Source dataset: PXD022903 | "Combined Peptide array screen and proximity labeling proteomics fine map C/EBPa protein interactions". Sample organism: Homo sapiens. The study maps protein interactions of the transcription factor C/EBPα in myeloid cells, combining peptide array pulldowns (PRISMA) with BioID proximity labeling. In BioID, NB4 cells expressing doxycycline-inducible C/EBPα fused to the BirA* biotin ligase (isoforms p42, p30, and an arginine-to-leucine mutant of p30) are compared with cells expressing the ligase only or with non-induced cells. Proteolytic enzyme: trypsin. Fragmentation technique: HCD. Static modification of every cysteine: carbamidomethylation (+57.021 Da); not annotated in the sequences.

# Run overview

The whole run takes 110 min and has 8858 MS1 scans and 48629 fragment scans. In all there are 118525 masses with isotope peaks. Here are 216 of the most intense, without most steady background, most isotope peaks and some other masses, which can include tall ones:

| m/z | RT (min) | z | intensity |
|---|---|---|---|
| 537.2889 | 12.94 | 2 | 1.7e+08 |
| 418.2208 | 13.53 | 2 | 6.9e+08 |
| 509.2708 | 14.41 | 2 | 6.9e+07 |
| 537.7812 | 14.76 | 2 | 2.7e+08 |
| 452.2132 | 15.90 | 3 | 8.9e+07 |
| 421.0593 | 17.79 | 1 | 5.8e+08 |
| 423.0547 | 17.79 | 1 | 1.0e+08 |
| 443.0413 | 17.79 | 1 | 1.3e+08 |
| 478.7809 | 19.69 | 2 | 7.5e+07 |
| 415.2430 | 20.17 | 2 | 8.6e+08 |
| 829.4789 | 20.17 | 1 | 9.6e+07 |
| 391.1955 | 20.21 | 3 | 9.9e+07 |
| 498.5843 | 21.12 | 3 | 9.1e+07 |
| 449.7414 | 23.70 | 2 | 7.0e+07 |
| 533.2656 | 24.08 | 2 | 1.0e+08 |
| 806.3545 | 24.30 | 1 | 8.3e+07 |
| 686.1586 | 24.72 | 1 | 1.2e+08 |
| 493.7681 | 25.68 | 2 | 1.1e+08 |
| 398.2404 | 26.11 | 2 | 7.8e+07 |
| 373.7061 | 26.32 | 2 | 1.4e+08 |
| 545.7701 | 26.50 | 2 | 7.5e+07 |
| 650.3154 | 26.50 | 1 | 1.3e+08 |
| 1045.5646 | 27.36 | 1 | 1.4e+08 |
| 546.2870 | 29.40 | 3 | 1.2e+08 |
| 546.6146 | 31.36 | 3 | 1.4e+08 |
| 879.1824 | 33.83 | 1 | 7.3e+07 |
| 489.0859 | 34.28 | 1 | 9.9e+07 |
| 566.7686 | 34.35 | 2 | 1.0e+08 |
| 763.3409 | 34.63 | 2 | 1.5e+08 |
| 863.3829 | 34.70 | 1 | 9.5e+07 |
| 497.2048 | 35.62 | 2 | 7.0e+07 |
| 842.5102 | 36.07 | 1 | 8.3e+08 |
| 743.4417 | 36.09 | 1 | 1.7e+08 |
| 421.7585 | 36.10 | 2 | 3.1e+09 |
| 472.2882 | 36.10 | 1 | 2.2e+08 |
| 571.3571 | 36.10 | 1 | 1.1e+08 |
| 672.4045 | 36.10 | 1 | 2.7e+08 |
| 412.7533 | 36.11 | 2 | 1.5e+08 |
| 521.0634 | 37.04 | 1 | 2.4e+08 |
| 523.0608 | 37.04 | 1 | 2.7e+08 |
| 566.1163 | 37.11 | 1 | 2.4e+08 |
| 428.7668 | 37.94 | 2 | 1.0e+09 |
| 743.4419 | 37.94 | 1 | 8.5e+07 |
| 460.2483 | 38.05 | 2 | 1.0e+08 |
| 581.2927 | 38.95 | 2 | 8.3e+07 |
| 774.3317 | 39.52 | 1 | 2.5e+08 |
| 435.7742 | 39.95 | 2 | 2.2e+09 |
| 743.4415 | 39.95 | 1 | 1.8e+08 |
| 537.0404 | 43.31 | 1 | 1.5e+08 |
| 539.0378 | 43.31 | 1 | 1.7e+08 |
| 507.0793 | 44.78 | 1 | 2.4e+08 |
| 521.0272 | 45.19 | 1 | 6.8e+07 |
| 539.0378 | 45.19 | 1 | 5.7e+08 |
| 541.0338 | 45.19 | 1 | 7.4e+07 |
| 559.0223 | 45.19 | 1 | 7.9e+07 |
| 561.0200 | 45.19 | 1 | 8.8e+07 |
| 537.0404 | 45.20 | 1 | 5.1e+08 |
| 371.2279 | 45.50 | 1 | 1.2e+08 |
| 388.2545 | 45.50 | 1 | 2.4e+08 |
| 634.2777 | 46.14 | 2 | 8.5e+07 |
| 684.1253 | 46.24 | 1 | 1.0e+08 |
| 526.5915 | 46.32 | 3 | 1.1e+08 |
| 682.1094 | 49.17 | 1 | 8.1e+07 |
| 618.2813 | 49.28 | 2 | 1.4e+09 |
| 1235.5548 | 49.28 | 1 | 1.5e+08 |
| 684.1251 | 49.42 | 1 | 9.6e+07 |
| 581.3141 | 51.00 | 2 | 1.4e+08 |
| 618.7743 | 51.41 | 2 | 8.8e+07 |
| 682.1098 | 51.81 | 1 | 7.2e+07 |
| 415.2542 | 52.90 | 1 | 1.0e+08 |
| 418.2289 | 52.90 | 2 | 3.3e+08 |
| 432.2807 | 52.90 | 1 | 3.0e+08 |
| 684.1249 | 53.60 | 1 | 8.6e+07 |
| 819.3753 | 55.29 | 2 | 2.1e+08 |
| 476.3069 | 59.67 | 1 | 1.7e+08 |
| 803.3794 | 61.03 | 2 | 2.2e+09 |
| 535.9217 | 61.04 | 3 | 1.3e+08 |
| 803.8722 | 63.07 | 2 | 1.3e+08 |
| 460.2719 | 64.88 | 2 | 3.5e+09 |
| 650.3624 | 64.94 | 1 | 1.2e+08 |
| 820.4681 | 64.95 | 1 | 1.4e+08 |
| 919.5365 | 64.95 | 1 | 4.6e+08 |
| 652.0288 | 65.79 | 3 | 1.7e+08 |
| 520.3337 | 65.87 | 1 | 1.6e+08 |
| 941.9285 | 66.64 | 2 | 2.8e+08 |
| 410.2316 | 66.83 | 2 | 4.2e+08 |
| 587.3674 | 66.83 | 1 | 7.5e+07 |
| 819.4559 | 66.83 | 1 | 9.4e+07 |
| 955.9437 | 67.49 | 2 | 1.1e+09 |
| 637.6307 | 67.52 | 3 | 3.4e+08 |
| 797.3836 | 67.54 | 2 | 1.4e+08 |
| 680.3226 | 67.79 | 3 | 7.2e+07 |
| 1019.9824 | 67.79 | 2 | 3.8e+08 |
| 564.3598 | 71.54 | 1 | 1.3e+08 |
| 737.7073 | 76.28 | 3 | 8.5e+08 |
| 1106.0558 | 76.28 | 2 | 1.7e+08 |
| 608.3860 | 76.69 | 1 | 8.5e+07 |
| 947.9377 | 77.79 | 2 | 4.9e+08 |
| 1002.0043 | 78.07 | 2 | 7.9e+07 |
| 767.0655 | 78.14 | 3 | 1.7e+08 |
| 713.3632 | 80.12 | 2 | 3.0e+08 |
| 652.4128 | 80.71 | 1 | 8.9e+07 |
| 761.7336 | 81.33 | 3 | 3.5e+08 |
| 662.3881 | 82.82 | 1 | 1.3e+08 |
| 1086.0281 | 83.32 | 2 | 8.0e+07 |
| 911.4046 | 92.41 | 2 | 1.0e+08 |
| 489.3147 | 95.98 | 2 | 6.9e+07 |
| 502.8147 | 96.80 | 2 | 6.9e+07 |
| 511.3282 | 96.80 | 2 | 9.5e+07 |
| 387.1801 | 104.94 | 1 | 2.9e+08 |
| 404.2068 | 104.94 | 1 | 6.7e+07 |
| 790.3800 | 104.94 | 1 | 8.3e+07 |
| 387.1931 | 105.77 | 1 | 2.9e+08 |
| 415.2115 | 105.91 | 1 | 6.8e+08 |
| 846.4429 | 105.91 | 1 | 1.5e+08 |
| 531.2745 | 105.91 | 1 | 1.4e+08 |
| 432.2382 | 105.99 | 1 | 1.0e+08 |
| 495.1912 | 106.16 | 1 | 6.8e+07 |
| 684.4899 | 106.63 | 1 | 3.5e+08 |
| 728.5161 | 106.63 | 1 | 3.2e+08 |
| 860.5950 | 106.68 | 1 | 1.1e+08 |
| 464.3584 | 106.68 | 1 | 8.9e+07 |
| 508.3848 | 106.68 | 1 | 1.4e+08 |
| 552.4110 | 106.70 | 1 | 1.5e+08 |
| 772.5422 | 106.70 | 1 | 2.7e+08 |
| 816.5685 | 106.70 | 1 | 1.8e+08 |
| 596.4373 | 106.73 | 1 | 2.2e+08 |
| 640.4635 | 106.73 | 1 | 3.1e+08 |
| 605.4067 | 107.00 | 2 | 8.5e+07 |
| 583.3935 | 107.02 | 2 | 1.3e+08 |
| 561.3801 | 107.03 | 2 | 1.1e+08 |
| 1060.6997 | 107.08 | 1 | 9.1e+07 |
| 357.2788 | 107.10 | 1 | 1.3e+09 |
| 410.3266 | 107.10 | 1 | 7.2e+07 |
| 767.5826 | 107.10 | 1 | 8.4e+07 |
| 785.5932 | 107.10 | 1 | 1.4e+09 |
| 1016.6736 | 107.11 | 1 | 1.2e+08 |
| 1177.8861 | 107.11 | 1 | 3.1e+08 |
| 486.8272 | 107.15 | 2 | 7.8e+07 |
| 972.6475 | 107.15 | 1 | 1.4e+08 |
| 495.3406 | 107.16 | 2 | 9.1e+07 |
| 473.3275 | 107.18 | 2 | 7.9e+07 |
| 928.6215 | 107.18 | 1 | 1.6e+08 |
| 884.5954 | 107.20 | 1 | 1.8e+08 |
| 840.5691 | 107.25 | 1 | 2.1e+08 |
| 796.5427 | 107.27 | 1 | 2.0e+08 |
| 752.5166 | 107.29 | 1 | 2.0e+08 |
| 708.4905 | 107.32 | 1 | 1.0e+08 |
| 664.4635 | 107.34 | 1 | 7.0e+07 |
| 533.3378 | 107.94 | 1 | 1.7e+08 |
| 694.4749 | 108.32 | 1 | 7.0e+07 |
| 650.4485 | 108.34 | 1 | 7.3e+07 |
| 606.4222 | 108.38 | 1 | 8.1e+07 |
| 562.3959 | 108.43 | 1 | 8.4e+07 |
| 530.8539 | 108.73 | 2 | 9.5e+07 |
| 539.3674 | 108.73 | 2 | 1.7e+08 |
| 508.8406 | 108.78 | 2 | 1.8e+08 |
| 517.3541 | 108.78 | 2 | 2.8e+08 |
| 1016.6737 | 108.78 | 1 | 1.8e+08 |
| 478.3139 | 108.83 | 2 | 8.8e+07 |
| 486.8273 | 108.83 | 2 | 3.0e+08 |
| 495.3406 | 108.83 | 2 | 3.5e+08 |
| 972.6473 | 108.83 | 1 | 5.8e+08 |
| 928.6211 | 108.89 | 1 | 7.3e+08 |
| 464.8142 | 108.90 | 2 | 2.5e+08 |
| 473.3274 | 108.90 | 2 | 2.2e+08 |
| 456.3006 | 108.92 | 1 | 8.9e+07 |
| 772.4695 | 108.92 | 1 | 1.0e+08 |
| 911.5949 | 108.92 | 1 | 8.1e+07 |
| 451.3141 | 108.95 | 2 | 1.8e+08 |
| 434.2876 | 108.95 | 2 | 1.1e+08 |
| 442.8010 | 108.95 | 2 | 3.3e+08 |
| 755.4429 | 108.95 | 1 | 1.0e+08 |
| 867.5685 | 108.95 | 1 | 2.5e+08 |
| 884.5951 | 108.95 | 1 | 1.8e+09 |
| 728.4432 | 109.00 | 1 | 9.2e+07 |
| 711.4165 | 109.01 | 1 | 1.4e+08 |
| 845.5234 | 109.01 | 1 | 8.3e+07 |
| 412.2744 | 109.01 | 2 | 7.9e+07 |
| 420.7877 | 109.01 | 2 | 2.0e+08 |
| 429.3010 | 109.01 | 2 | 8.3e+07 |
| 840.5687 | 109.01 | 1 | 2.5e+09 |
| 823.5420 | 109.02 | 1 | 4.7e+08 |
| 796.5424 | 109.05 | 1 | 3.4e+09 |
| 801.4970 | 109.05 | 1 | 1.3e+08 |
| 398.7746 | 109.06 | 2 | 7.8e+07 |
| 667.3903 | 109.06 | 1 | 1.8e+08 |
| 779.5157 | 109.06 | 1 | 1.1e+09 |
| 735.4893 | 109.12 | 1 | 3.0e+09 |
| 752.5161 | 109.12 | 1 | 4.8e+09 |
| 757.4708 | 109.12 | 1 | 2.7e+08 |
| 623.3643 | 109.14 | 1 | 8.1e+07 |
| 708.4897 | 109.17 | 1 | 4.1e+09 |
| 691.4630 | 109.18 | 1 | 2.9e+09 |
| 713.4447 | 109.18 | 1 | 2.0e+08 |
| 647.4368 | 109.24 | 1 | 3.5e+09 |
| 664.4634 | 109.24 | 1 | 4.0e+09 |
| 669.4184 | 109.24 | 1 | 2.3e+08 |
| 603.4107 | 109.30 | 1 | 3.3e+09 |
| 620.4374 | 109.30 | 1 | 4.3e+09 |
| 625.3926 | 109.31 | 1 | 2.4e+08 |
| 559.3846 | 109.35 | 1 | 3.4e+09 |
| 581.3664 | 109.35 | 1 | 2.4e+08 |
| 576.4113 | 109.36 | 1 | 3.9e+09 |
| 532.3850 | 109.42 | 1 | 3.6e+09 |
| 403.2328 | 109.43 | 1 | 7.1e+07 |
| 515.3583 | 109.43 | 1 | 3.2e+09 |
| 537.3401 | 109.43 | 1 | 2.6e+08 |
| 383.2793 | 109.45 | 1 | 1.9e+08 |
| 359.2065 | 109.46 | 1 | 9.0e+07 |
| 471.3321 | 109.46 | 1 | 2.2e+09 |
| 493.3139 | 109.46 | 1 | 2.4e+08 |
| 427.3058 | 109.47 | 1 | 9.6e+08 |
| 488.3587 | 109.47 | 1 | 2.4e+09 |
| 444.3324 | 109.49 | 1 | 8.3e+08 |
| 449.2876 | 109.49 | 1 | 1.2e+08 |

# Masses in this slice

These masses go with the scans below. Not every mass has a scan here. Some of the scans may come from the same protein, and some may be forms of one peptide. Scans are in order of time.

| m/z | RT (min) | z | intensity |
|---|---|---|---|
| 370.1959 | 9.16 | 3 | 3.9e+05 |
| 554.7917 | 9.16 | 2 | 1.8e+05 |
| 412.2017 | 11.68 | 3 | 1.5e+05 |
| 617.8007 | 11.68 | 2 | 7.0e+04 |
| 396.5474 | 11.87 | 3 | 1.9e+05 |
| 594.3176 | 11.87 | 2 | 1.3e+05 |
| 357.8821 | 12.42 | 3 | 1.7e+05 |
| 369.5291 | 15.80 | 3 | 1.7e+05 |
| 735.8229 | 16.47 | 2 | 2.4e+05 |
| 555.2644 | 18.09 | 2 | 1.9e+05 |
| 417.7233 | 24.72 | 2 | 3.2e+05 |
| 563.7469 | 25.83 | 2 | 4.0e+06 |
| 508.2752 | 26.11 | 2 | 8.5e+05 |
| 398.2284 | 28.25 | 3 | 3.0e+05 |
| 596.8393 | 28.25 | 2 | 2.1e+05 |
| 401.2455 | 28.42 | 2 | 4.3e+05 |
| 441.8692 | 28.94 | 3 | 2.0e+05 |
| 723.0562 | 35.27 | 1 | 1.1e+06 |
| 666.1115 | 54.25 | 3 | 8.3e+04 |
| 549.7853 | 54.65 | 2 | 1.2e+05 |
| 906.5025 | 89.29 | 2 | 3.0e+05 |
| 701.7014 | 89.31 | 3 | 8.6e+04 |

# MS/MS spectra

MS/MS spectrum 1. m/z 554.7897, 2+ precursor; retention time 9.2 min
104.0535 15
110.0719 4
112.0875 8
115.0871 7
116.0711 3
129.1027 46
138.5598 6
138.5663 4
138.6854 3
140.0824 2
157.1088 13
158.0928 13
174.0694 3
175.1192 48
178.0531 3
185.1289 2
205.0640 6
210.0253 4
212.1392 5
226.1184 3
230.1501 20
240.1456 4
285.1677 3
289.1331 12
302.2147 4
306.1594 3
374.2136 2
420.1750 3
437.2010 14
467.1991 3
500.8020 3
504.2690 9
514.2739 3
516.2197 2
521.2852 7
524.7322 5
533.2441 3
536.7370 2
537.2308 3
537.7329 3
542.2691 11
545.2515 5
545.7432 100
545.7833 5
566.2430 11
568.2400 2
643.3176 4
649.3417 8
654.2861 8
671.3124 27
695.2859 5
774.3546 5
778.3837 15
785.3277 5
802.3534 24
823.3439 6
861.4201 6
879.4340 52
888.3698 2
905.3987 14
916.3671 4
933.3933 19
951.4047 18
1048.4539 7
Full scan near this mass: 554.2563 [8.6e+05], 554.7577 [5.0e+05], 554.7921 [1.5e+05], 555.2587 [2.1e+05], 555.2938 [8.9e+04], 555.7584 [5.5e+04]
Plausible peptides:
#1 TKTEQFQAR [99%]
From: ESF1 homolog (ESF1, Q9H501)
Peak assignments:
175.1192 → y1
374.2136 → y3
521.2852 → y4
649.3417 → y5
778.3837 → y6
879.4340 → y7
504.2690 → y8²⁺
230.1501 → b2
157.1088 → y1-H2O
158.0928 → y1-NH3
861.4201 → y7-H2O
212.1392 → b2-H2O
545.7833 → p-H2O²⁺
112.0875 → imm(R-NH3)
Further peaks fit a co-eluting peptide: RQQEEMMR (2+), giving b2 285.1677, y2 306.1594, y3 437.2010, b4 542.2691, y4 566.2430, b5 671.3124, y5 695.2859, b6 802.3534, y6 823.3439, b7 933.3933, y7 951.4047

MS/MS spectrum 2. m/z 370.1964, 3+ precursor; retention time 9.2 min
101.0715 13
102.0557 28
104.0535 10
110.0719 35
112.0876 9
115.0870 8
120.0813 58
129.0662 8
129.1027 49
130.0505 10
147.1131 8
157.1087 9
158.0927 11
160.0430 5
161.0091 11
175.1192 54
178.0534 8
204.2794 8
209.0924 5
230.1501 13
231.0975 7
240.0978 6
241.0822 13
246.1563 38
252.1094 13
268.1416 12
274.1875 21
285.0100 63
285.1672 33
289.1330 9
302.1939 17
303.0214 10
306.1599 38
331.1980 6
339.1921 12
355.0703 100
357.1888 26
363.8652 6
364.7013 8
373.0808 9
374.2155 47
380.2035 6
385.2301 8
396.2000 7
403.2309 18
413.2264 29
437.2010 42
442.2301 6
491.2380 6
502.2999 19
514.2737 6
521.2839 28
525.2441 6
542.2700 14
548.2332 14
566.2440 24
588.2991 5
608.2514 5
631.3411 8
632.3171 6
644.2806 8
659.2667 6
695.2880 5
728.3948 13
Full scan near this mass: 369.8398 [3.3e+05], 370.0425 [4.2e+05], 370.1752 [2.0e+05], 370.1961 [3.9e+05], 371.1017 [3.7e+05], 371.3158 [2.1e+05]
The same neutral mass as scan 1, at another charge and at about the same time. Recurring here: scan 1's b2, y1, y3 and y4.
Plausible peptides:
#1 TKTEQFQAR [99%]
From: ESF1 homolog (ESF1, Q9H501)
Peak assignments:
175.1192 → y1
246.1563 → y2
374.2155 → y3
521.2839 → y4
230.1501 → b2
331.1980 → b3
588.2991 → b5
157.1087 → y1-H2O
158.0927 → y1-NH3
357.1888 → y3-NH3
632.3171 → y5-NH3
442.2301 → b4-H2O
101.0715 → imm(Q)
102.0557 → imm(E)
112.0876 → imm(R-NH3)
120.0813 → imm(F)

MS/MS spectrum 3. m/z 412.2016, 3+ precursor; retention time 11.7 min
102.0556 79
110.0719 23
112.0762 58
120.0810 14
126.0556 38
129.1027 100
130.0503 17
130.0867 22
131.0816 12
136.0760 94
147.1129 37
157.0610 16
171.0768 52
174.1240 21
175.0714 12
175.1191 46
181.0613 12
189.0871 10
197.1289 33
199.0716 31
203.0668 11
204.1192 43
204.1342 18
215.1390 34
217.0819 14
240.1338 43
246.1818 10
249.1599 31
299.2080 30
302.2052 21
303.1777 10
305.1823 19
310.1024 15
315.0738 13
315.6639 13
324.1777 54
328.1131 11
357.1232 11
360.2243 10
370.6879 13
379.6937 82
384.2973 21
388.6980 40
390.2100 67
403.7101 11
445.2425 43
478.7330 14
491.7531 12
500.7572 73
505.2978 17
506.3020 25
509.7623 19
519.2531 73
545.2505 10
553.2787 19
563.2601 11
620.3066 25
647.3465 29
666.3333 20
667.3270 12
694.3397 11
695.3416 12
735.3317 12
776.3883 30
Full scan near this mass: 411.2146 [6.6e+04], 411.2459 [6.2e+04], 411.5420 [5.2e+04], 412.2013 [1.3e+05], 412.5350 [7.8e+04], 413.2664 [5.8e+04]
Plausible peptides:
#1 ESEIEKESQR [99%]
From: ESF1 homolog (ESF1, Q9H501)
Peak assignments:
175.1191 → y1
303.1777 → y2
390.2100 → y3
519.2531 → y4
647.3465 → y5
324.1777 → y5²⁺
776.3883 → y6
388.6980 → y6²⁺
445.2425 → y7²⁺
509.7623 → y8²⁺
553.2787 → y9²⁺
217.0819 → b2
315.6639 → y5-NH3²⁺
379.6937 → y6-H2O²⁺
500.7572 → y8-H2O²⁺
199.0716 → b2-H2O
328.1131 → b3-H2O
102.0556 → a1
189.0871 → a2

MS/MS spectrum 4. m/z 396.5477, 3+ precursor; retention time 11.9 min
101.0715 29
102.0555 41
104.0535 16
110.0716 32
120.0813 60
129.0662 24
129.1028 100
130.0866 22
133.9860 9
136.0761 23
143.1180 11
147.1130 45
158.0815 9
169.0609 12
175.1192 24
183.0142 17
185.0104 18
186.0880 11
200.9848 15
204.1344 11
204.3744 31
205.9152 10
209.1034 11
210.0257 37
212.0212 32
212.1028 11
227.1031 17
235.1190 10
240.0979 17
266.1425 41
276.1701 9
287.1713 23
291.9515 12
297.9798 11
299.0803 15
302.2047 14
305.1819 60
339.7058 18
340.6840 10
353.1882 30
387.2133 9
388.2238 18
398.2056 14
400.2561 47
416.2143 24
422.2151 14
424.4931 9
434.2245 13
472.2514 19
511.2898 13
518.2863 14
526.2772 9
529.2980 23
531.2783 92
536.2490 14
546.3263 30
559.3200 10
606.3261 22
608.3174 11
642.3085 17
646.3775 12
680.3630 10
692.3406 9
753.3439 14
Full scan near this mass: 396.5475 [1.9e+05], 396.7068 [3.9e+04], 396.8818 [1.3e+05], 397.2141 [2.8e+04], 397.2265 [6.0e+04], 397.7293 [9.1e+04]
Plausible peptides:
#1 KSALEQPETGK [99%]
From: Zinc finger CCCH domain-containing protein 4 (ZC3H4, Q9UPT8)
Peak assignments:
147.1130 → y1
204.1344 → y2
305.1819 → y3
434.2245 → y4
531.2783 → y5
266.1425 → y5²⁺
287.1713 → b3
400.2561 → b4
529.2980 → b5
129.1028 → y1-H2O
130.0866 → y1-NH3
416.2143 → y4-H2O
209.1034 → y4-NH3²⁺
642.3085 → y6-NH3
511.2898 → b5-H2O
101.0715 → imm(Q)
102.0555 → imm(E)

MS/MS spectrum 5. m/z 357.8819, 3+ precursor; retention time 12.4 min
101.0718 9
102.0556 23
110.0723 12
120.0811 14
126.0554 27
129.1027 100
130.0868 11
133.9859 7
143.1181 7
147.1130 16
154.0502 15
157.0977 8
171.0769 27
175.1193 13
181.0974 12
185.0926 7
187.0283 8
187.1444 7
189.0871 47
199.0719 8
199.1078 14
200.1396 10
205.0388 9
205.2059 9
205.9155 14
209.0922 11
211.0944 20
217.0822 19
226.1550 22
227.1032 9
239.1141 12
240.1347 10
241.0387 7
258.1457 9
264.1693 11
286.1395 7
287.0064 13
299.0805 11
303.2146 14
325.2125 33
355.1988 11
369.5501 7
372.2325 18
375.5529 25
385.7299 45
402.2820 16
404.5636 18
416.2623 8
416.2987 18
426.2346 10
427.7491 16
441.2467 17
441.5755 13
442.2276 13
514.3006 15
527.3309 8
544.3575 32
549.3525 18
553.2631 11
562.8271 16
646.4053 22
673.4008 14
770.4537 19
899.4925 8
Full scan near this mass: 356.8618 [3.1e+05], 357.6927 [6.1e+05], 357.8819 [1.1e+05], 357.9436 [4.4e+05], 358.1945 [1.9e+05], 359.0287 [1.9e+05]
Plausible peptides:
#1 AKEPPFVRK [99%]
From: Zinc finger CCCH domain-containing protein 4 (ZC3H4, Q9UPT8)
Peak assignments:
147.1130 → y1
303.2146 → y2
402.2820 → y3
549.3525 → y4
646.4053 → y5
372.2325 → y6²⁺
200.1396 → b2
426.2346 → b4
129.1027 → y1-H2O
130.0868 → y1-NH3
427.7491 → y7-H2O²⁺
102.0556 → imm(E)
120.0811 → imm(F)

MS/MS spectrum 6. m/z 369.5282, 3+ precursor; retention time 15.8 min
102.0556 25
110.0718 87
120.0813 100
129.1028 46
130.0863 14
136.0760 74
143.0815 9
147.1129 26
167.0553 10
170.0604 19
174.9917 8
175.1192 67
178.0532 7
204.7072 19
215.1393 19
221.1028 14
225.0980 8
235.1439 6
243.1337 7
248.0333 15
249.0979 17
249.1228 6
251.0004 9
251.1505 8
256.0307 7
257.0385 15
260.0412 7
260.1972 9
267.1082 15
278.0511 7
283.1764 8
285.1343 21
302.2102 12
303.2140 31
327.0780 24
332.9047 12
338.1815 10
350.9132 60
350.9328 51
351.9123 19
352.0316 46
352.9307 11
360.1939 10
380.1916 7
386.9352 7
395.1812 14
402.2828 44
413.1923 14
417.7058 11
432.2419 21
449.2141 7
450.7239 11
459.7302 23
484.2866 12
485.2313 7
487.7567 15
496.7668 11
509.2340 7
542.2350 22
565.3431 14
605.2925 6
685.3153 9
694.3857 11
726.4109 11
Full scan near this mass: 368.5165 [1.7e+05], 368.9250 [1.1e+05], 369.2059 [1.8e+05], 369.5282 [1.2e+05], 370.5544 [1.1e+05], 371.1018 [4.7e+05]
Plausible peptides:
#1 HFQEYVKR [90%]
From: Schlafen family member 11 (SLFN11, Q7Z7L1)
Peak assignments:
175.1192 → y1
303.2140 → y2
402.2828 → y3
565.3431 → y4
283.1764 → y4²⁺
694.3857 → y5
285.1343 → b2
413.1923 → b3
542.2350 → b4
395.1812 → b3-H2O
102.0556 → imm(E)
110.0718 → imm(H)
120.0813 → imm(F)
136.0760 → imm(Y)
Further peaks fit a co-eluting peptide: LEHEISHLK (3+), giving y1 147.1129, b2 243.1337, y2 260.1972, b3 380.1916, y4 484.2866, b4 509.2340, y6 726.4109

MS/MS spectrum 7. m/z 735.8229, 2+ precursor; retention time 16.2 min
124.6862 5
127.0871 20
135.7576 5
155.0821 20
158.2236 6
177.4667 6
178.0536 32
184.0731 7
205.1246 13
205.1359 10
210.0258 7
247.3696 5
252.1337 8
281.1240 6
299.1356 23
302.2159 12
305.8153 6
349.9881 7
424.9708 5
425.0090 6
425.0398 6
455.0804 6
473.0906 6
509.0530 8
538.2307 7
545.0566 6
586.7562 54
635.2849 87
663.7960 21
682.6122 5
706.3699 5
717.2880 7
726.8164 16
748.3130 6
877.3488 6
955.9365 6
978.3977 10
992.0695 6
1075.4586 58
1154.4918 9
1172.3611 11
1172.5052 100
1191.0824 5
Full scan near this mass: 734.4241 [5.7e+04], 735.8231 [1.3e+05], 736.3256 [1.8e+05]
Plausible peptides:
#1 GSGPPPTEEEEGER [99%]
From: Zinc finger CCCH domain-containing protein 4 (ZC3H4, Q9UPT8)
Peak assignments:
748.3130 → y6
877.3488 → y7
978.3977 → y8
1075.4586 → y9
538.2307 → y9²⁺
1172.5052 → y10
586.7562 → y10²⁺
635.2849 → y11²⁺
663.7960 → y12²⁺
299.1356 → b4
1154.4918 → y10-H2O
184.0731 → b3-H2O
281.1240 → b4-H2O
726.8164 → p-H2O²⁺
127.0871 → GP-CO internal
155.0821 → GP internal
252.1337 → GPP internal

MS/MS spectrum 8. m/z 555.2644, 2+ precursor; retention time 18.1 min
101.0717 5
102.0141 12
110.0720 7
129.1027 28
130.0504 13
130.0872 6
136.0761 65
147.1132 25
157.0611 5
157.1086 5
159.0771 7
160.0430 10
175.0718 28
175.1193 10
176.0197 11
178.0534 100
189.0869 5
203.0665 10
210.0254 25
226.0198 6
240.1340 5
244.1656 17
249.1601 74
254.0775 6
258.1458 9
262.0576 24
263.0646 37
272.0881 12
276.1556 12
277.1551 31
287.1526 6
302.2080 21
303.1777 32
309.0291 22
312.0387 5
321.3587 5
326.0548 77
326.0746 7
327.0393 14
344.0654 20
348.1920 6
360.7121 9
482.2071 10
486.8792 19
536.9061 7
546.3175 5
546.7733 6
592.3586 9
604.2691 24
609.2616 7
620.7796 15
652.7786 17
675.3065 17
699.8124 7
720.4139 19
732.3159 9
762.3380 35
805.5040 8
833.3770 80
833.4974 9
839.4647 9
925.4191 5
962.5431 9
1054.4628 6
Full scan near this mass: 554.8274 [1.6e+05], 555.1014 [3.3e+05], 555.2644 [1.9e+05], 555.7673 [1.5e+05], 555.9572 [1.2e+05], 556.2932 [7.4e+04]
Plausible peptides:
#1 YLASAGEDQR [99%]
From: TAF5-like RNA polymerase II p300/CBP-associated factor-associated factor 65 kDa subunit 5L (TAF5L, O75529)
Peak assignments:
175.1193 → y1
303.1777 → y2
604.2691 → y5
675.3065 → y6
762.3380 → y7
833.3770 → y8
277.1551 → b2
348.1920 → b3
157.1086 → y1-H2O
249.1601 → a2
101.0717 → imm(Q)
136.0761 → imm(Y)

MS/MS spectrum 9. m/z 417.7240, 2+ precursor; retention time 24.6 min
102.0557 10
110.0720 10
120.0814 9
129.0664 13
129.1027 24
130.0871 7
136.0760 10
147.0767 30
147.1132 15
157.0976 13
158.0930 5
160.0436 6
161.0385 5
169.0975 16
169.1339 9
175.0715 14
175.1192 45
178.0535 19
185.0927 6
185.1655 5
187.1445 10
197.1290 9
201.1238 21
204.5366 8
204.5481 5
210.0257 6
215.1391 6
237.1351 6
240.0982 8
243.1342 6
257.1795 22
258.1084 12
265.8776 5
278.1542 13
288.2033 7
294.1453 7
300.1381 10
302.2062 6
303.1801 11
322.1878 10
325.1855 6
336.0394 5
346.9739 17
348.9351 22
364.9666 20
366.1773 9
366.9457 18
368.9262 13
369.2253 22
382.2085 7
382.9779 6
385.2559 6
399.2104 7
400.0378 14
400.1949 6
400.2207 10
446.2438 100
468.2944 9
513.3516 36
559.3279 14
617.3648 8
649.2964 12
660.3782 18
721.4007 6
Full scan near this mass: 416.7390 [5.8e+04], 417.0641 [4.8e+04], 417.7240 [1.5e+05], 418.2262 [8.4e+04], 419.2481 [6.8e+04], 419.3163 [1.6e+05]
Plausible peptides:
#1 SSTIPAMK [99%]
From: Transcriptional regulator Kaiso (ZBTB33, Q86T24)
Peak assignments:
147.1132 → y1
278.1542 → y2
446.2438 → y4
559.3279 → y5
660.3782 → y6
175.0715 → b2
129.1027 → y1-H2O
130.0871 → y1-NH3
258.1084 → b3-H2O
147.0767 → a2
300.1381 → PAM internal

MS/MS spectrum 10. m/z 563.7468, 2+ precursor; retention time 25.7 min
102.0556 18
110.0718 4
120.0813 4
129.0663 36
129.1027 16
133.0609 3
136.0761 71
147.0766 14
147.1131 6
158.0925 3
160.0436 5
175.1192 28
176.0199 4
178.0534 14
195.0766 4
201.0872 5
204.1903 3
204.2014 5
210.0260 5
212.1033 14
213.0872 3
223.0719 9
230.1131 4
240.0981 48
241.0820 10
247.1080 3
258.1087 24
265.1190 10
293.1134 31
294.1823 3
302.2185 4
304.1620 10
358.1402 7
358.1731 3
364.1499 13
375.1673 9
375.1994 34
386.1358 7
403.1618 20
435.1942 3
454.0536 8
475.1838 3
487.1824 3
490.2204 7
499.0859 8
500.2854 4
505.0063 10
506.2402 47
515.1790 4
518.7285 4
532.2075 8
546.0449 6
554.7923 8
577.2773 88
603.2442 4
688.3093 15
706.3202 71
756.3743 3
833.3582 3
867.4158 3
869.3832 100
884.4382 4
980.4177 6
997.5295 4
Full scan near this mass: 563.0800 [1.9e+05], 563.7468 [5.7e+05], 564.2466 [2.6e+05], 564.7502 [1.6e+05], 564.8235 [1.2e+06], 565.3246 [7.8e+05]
Plausible peptides:
#1 EQYEAMAER [99%]
From: Keratin, type I cytoskeletal 13 (KRT13, P13646) (or a close relative), a common contaminant
Peak assignments:
175.1192 → y1
304.1620 → y2
375.1994 → y3
506.2402 → y4
577.2773 → y5
706.3202 → y6
869.3832 → y7
435.1942 → y7²⁺
258.1087 → b2
158.0925 → y1-NH3
358.1731 → y3-NH3
688.3093 → y6-H2O
980.4177 → y8-NH3
490.2204 → y8-H2O²⁺
240.0981 → b2-H2O
241.0820 → b2-NH3
403.1618 → b3-H2O
532.2075 → b4-H2O
603.2442 → b5-H2O
102.0556 → a1
230.1131 → a2
201.0872 → EA internal
265.1190 → YE-CO internal
293.1134 → YE internal
364.1499 → YEA internal
136.0761 → imm(Y)

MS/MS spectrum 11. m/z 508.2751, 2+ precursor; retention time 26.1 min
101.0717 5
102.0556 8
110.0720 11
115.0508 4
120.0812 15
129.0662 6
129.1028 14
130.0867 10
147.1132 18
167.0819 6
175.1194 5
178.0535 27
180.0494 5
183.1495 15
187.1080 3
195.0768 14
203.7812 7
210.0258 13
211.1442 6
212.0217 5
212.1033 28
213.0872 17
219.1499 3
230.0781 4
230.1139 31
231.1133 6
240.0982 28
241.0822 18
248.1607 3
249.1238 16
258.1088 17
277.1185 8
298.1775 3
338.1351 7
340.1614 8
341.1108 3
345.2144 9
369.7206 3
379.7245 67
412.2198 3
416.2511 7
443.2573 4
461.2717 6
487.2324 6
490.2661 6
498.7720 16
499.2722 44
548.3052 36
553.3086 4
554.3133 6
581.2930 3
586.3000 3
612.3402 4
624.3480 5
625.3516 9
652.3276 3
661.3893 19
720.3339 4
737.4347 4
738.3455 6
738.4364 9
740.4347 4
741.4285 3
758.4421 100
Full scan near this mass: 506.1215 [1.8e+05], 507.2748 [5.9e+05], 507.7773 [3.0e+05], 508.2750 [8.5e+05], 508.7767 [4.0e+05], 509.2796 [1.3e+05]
Plausible peptides:
#1 QEPLSNSLK [99%]
From: Transcriptional regulator Kaiso (ZBTB33, Q86T24)
Peak assignments:
147.1132 → y1
461.2717 → y4
548.3052 → y5
661.3893 → y6
758.4421 → y7
379.7245 → y7²⁺
258.1088 → b2
129.1028 → y1-H2O
130.0867 → y1-NH3
443.2573 → y4-H2O
740.4347 → y7-H2O
240.0982 → b2-H2O
241.0822 → b2-NH3
338.1351 → b3-NH3
738.3455 → b7-H2O
101.0717 → a1
230.1139 → a2
499.2722 → p-H2O²⁺
183.1495 → PL-CO internal
211.1442 → PL internal
298.1775 → PLS internal
412.2198 → PLSN internal
612.3402 → PLSNSL internal
102.0556 → imm(E)

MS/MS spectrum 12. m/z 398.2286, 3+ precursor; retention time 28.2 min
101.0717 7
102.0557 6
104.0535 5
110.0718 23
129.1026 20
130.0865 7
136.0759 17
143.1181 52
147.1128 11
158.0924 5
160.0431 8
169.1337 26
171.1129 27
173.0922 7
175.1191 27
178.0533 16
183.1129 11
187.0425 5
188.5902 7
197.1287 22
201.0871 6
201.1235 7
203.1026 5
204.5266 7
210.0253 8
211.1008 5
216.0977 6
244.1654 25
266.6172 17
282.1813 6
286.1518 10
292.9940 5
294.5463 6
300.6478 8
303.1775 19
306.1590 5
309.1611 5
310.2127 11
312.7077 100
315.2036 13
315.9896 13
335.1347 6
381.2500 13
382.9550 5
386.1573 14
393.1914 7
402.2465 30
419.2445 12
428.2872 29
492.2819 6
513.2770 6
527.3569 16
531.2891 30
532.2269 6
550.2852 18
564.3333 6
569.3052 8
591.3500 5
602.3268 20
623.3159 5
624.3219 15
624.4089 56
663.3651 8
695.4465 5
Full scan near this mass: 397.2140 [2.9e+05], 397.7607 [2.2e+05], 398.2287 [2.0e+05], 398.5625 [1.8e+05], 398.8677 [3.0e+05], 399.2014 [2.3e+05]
Plausible peptides:
#1 YKVTVAEVQR [99%]
From: Transcription factor AP-2-alpha (TFAP2A, P05549) (or a close relative)
Peak assignments:
175.1191 → y1
303.1775 → y2
402.2465 → y3
531.2891 → y4
602.3268 → y5
492.2819 → b4
591.3500 → b5
158.0924 → y1-NH3
286.1518 → y2-NH3
513.2770 → y4-H2O
101.0717 → imm(Q)
102.0557 → imm(E)
136.0759 → imm(Y)
Further peaks fit a co-eluting peptide: VAPVIAPK (2+), giving y1 147.1128, b2 171.1129, y2 244.1654, y3 315.2036, y4 428.2872, y5 527.3569, y6 624.4089, y7 695.4465

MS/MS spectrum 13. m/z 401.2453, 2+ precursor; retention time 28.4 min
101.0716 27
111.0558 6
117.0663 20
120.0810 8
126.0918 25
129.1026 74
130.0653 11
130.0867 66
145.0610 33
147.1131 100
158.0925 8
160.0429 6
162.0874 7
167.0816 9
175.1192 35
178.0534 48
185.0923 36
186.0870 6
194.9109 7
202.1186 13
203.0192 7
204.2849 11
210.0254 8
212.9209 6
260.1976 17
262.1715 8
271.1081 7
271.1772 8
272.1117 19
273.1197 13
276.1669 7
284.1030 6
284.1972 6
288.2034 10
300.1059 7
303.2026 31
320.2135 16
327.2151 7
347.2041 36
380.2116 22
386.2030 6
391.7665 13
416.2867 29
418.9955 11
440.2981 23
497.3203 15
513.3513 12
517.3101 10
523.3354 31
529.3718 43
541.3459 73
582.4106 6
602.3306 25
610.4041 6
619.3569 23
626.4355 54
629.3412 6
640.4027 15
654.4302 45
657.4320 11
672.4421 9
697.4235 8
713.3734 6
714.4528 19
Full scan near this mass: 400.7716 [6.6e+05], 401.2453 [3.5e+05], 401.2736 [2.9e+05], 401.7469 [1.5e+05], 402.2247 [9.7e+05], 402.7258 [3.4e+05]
Plausible peptides:
#1 SGQLLGVK [99%]
From: Transcriptional regulator Kaiso (ZBTB33, Q86T24)
Peak assignments:
147.1131 → y1
303.2026 → y3
416.2867 → y4
529.3718 → y5
657.4320 → y6
714.4528 → y7
145.0610 → b2
273.1197 → b3
386.2030 → b4
129.1026 → y1-H2O
130.0867 → y1-NH3
640.4027 → y6-NH3
697.4235 → y7-NH3
117.0663 → a2
284.1972 → LLG internal
101.0716 → imm(Q)
Further peaks fit a co-eluting peptide: RGILTLK (2+), giving y2 260.1976, b3 327.2151, b4 440.2981, b5 541.3459, b6 654.4302

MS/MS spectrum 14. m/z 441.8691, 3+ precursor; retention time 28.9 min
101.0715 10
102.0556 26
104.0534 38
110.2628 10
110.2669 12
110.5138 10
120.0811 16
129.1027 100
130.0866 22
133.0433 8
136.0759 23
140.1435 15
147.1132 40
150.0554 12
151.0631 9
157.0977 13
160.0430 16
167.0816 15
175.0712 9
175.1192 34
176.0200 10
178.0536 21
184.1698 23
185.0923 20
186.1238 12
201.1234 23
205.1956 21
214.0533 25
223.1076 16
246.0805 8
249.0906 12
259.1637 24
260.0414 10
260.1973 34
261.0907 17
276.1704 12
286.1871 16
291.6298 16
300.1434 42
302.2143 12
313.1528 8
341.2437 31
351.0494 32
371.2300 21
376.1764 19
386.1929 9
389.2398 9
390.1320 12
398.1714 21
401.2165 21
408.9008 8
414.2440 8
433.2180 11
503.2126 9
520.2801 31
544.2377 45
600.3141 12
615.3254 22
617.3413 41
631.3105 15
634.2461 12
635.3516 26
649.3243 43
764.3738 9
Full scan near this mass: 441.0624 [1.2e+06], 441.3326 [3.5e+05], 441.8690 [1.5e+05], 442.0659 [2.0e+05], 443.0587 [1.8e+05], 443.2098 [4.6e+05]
Plausible peptides:
#1 GKENDMEMEIK [99%]
From: ESF1 homolog (ESF1, Q9H501)
Peak assignments:
147.1132 → y1
260.1973 → y2
389.2398 → y3
520.2801 → y4
649.3243 → y5
186.1238 → b2
544.2377 → b5
129.1027 → y1-H2O
130.0866 → y1-NH3
371.2300 → y3-H2O
631.3105 → y5-H2O
390.1320 → EME internal
102.0556 → imm(E)
104.0534 → imm(M)

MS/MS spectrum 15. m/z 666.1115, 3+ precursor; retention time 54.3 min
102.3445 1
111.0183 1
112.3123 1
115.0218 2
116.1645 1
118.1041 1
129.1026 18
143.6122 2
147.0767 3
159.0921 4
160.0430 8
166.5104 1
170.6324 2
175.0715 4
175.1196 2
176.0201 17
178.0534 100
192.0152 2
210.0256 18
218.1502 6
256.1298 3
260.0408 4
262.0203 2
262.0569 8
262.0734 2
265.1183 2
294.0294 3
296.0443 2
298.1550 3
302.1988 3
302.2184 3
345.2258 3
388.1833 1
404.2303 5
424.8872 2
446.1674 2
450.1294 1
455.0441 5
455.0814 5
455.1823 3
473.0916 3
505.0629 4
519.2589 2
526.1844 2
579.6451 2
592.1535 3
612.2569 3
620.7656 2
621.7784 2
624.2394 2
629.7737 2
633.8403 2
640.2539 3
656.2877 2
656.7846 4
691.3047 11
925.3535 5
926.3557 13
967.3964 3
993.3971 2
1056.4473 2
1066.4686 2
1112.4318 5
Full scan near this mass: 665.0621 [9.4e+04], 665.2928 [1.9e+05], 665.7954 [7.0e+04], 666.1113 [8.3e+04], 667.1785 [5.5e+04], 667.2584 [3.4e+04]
Plausible peptides: not identified

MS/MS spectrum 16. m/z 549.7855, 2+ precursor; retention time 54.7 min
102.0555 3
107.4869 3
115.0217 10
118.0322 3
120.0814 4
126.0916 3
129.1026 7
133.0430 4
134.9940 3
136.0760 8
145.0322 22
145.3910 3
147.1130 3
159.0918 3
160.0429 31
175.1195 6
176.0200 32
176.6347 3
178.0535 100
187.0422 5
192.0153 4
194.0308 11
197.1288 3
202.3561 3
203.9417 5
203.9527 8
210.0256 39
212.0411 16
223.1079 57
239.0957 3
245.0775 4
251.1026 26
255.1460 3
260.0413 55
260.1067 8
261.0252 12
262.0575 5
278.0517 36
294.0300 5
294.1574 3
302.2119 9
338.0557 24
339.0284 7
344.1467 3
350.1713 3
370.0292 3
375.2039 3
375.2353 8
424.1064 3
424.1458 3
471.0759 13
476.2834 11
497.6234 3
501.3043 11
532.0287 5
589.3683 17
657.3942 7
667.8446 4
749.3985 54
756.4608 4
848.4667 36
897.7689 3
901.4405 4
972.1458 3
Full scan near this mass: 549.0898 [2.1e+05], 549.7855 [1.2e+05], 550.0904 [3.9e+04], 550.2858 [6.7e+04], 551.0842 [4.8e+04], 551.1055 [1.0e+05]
Plausible peptides:
#1 SYVCLTSLR [99%]
From: Transcriptional regulator Kaiso (ZBTB33, Q86T24)
Peak assignments:
175.1195 → y1
375.2353 → y3
476.2834 → y4
589.3683 → y5
749.3985 → y6
375.2039 → y6²⁺
848.4667 → y7
251.1026 → b2
350.1713 → b3
223.1079 → a2
133.0430 → imm(C(cam))
136.0760 → imm(Y)

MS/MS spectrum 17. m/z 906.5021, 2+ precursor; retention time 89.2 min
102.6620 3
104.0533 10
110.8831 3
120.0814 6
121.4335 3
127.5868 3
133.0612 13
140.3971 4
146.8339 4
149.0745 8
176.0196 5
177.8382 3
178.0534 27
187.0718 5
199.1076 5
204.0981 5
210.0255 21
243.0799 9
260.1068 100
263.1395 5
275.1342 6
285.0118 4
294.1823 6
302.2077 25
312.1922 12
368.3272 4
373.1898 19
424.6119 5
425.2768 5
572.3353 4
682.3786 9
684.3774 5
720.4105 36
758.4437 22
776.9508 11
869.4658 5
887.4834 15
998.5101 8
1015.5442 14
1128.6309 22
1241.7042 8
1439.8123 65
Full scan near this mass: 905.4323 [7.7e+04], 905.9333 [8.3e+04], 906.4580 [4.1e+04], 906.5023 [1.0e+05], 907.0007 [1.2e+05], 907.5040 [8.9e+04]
Plausible peptides:
#1 MQIPTLLQEPLSNSLK [90%]
From: Transcriptional regulator Kaiso (ZBTB33, Q86T24)
Peak assignments:
758.4437 → y7
887.4834 → y8
1015.5442 → y9
1128.6309 → y10
1241.7042 → y11
1439.8123 → y13
720.4105 → y13²⁺
776.9508 → y14²⁺
260.1068 → b2
373.1898 → b3
684.3774 → b6
869.4658 → y8-H2O
998.5101 → y9-NH3
243.0799 → b2-NH3
199.1076 → PT internal
294.1823 → IPT-H2O internal
312.1922 → IPT internal
425.2768 → IPTL internal
682.3786 → PTLLQE internal
104.0533 → imm(M)

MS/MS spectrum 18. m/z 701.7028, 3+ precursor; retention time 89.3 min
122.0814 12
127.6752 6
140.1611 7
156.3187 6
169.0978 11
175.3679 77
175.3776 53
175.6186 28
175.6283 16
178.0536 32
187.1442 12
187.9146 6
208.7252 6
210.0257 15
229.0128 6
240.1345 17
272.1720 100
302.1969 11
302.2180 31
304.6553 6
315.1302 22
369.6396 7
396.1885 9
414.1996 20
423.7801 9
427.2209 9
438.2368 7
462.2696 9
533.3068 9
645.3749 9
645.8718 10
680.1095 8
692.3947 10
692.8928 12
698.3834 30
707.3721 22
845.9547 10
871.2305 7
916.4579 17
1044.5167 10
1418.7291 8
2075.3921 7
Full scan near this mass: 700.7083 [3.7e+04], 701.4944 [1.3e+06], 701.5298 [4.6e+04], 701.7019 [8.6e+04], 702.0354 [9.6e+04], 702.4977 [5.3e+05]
Plausible peptides:
#1 QDAVPPVPAALQSMPTLDPR [90%]
From: Zinc finger CCCH domain-containing protein 4 (ZC3H4, Q9UPT8)
Peak assignments:
272.1720 → y2
698.3834 → y6
916.4579 → y8
1044.5167 → y9
315.1302 → b3
414.1996 → b4
707.3721 → b7
396.1885 → b4-H2O
240.1345 → PAA internal
427.2209 → PTLD internal
462.2696 → PPVPA internal
533.3068 → PPVPAA internal

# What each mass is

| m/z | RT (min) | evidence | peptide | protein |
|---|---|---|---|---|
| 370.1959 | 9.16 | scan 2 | TKTEQFQAR | ESF1 |
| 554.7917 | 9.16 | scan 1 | TKTEQFQAR | ESF1 |
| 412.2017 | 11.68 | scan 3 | ESEIEKESQR | ESF1 |
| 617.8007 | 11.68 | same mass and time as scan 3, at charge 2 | ESEIEKESQR | ESF1 |
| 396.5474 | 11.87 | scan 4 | KSALEQPETGK | ZC3H4 |
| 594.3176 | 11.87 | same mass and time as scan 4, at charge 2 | KSALEQPETGK | ZC3H4 |
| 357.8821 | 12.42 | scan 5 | AKEPPFVRK | ZC3H4 |
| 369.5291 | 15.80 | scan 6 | HFQEYVKR | SLFN11 |
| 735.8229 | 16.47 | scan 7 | GSGPPPTEEEEGER | ZC3H4 |
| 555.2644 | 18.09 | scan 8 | YLASAGEDQR | TAF5L |
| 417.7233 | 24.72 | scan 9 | SSTIPAMK | ZBTB33 |
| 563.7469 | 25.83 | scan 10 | EQYEAMAER | KRT13 (or a close relative), a contaminant |
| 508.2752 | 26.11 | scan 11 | QEPLSNSLK | ZBTB33 |
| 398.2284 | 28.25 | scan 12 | YKVTVAEVQR | TFAP2A (or a close relative) |
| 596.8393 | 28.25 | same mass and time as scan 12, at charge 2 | YKVTVAEVQR | TFAP2A (or a close relative) |
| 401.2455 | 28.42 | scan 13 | SGQLLGVK | ZBTB33 |
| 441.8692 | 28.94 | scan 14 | GKENDMEMEIK | ESF1 |
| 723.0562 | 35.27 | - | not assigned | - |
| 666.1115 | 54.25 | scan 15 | not assigned | - |
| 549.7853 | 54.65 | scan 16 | SYVCLTSLR | ZBTB33 |
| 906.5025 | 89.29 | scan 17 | MQIPTLLQEPLSNSLK | ZBTB33 |
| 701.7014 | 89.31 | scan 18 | QDAVPPVPAALQSMPTLDPR | ZC3H4 |

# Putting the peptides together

- Scans 1, 2, 3 and 14: 3 peptides of ESF1 homolog (ESF1, Q9H501). These scans cover residues 596-606, 812-821 and 837-845 of its 851 residues.
- Scans 4, 5, 7 and 18: 4 peptides of Zinc finger CCCH domain-containing protein 4 (ZC3H4, Q9UPT8). These scans cover residues 917-930, 992-1011 and 1185-1203 of its 1303 residues.
- Scans 9, 11, 13, 16 and 17: 5 peptides of Transcriptional regulator Kaiso (ZBTB33, Q86T24). These scans cover residues 104-111, 375-390, 502-510 and 604-611 of its 672 residues.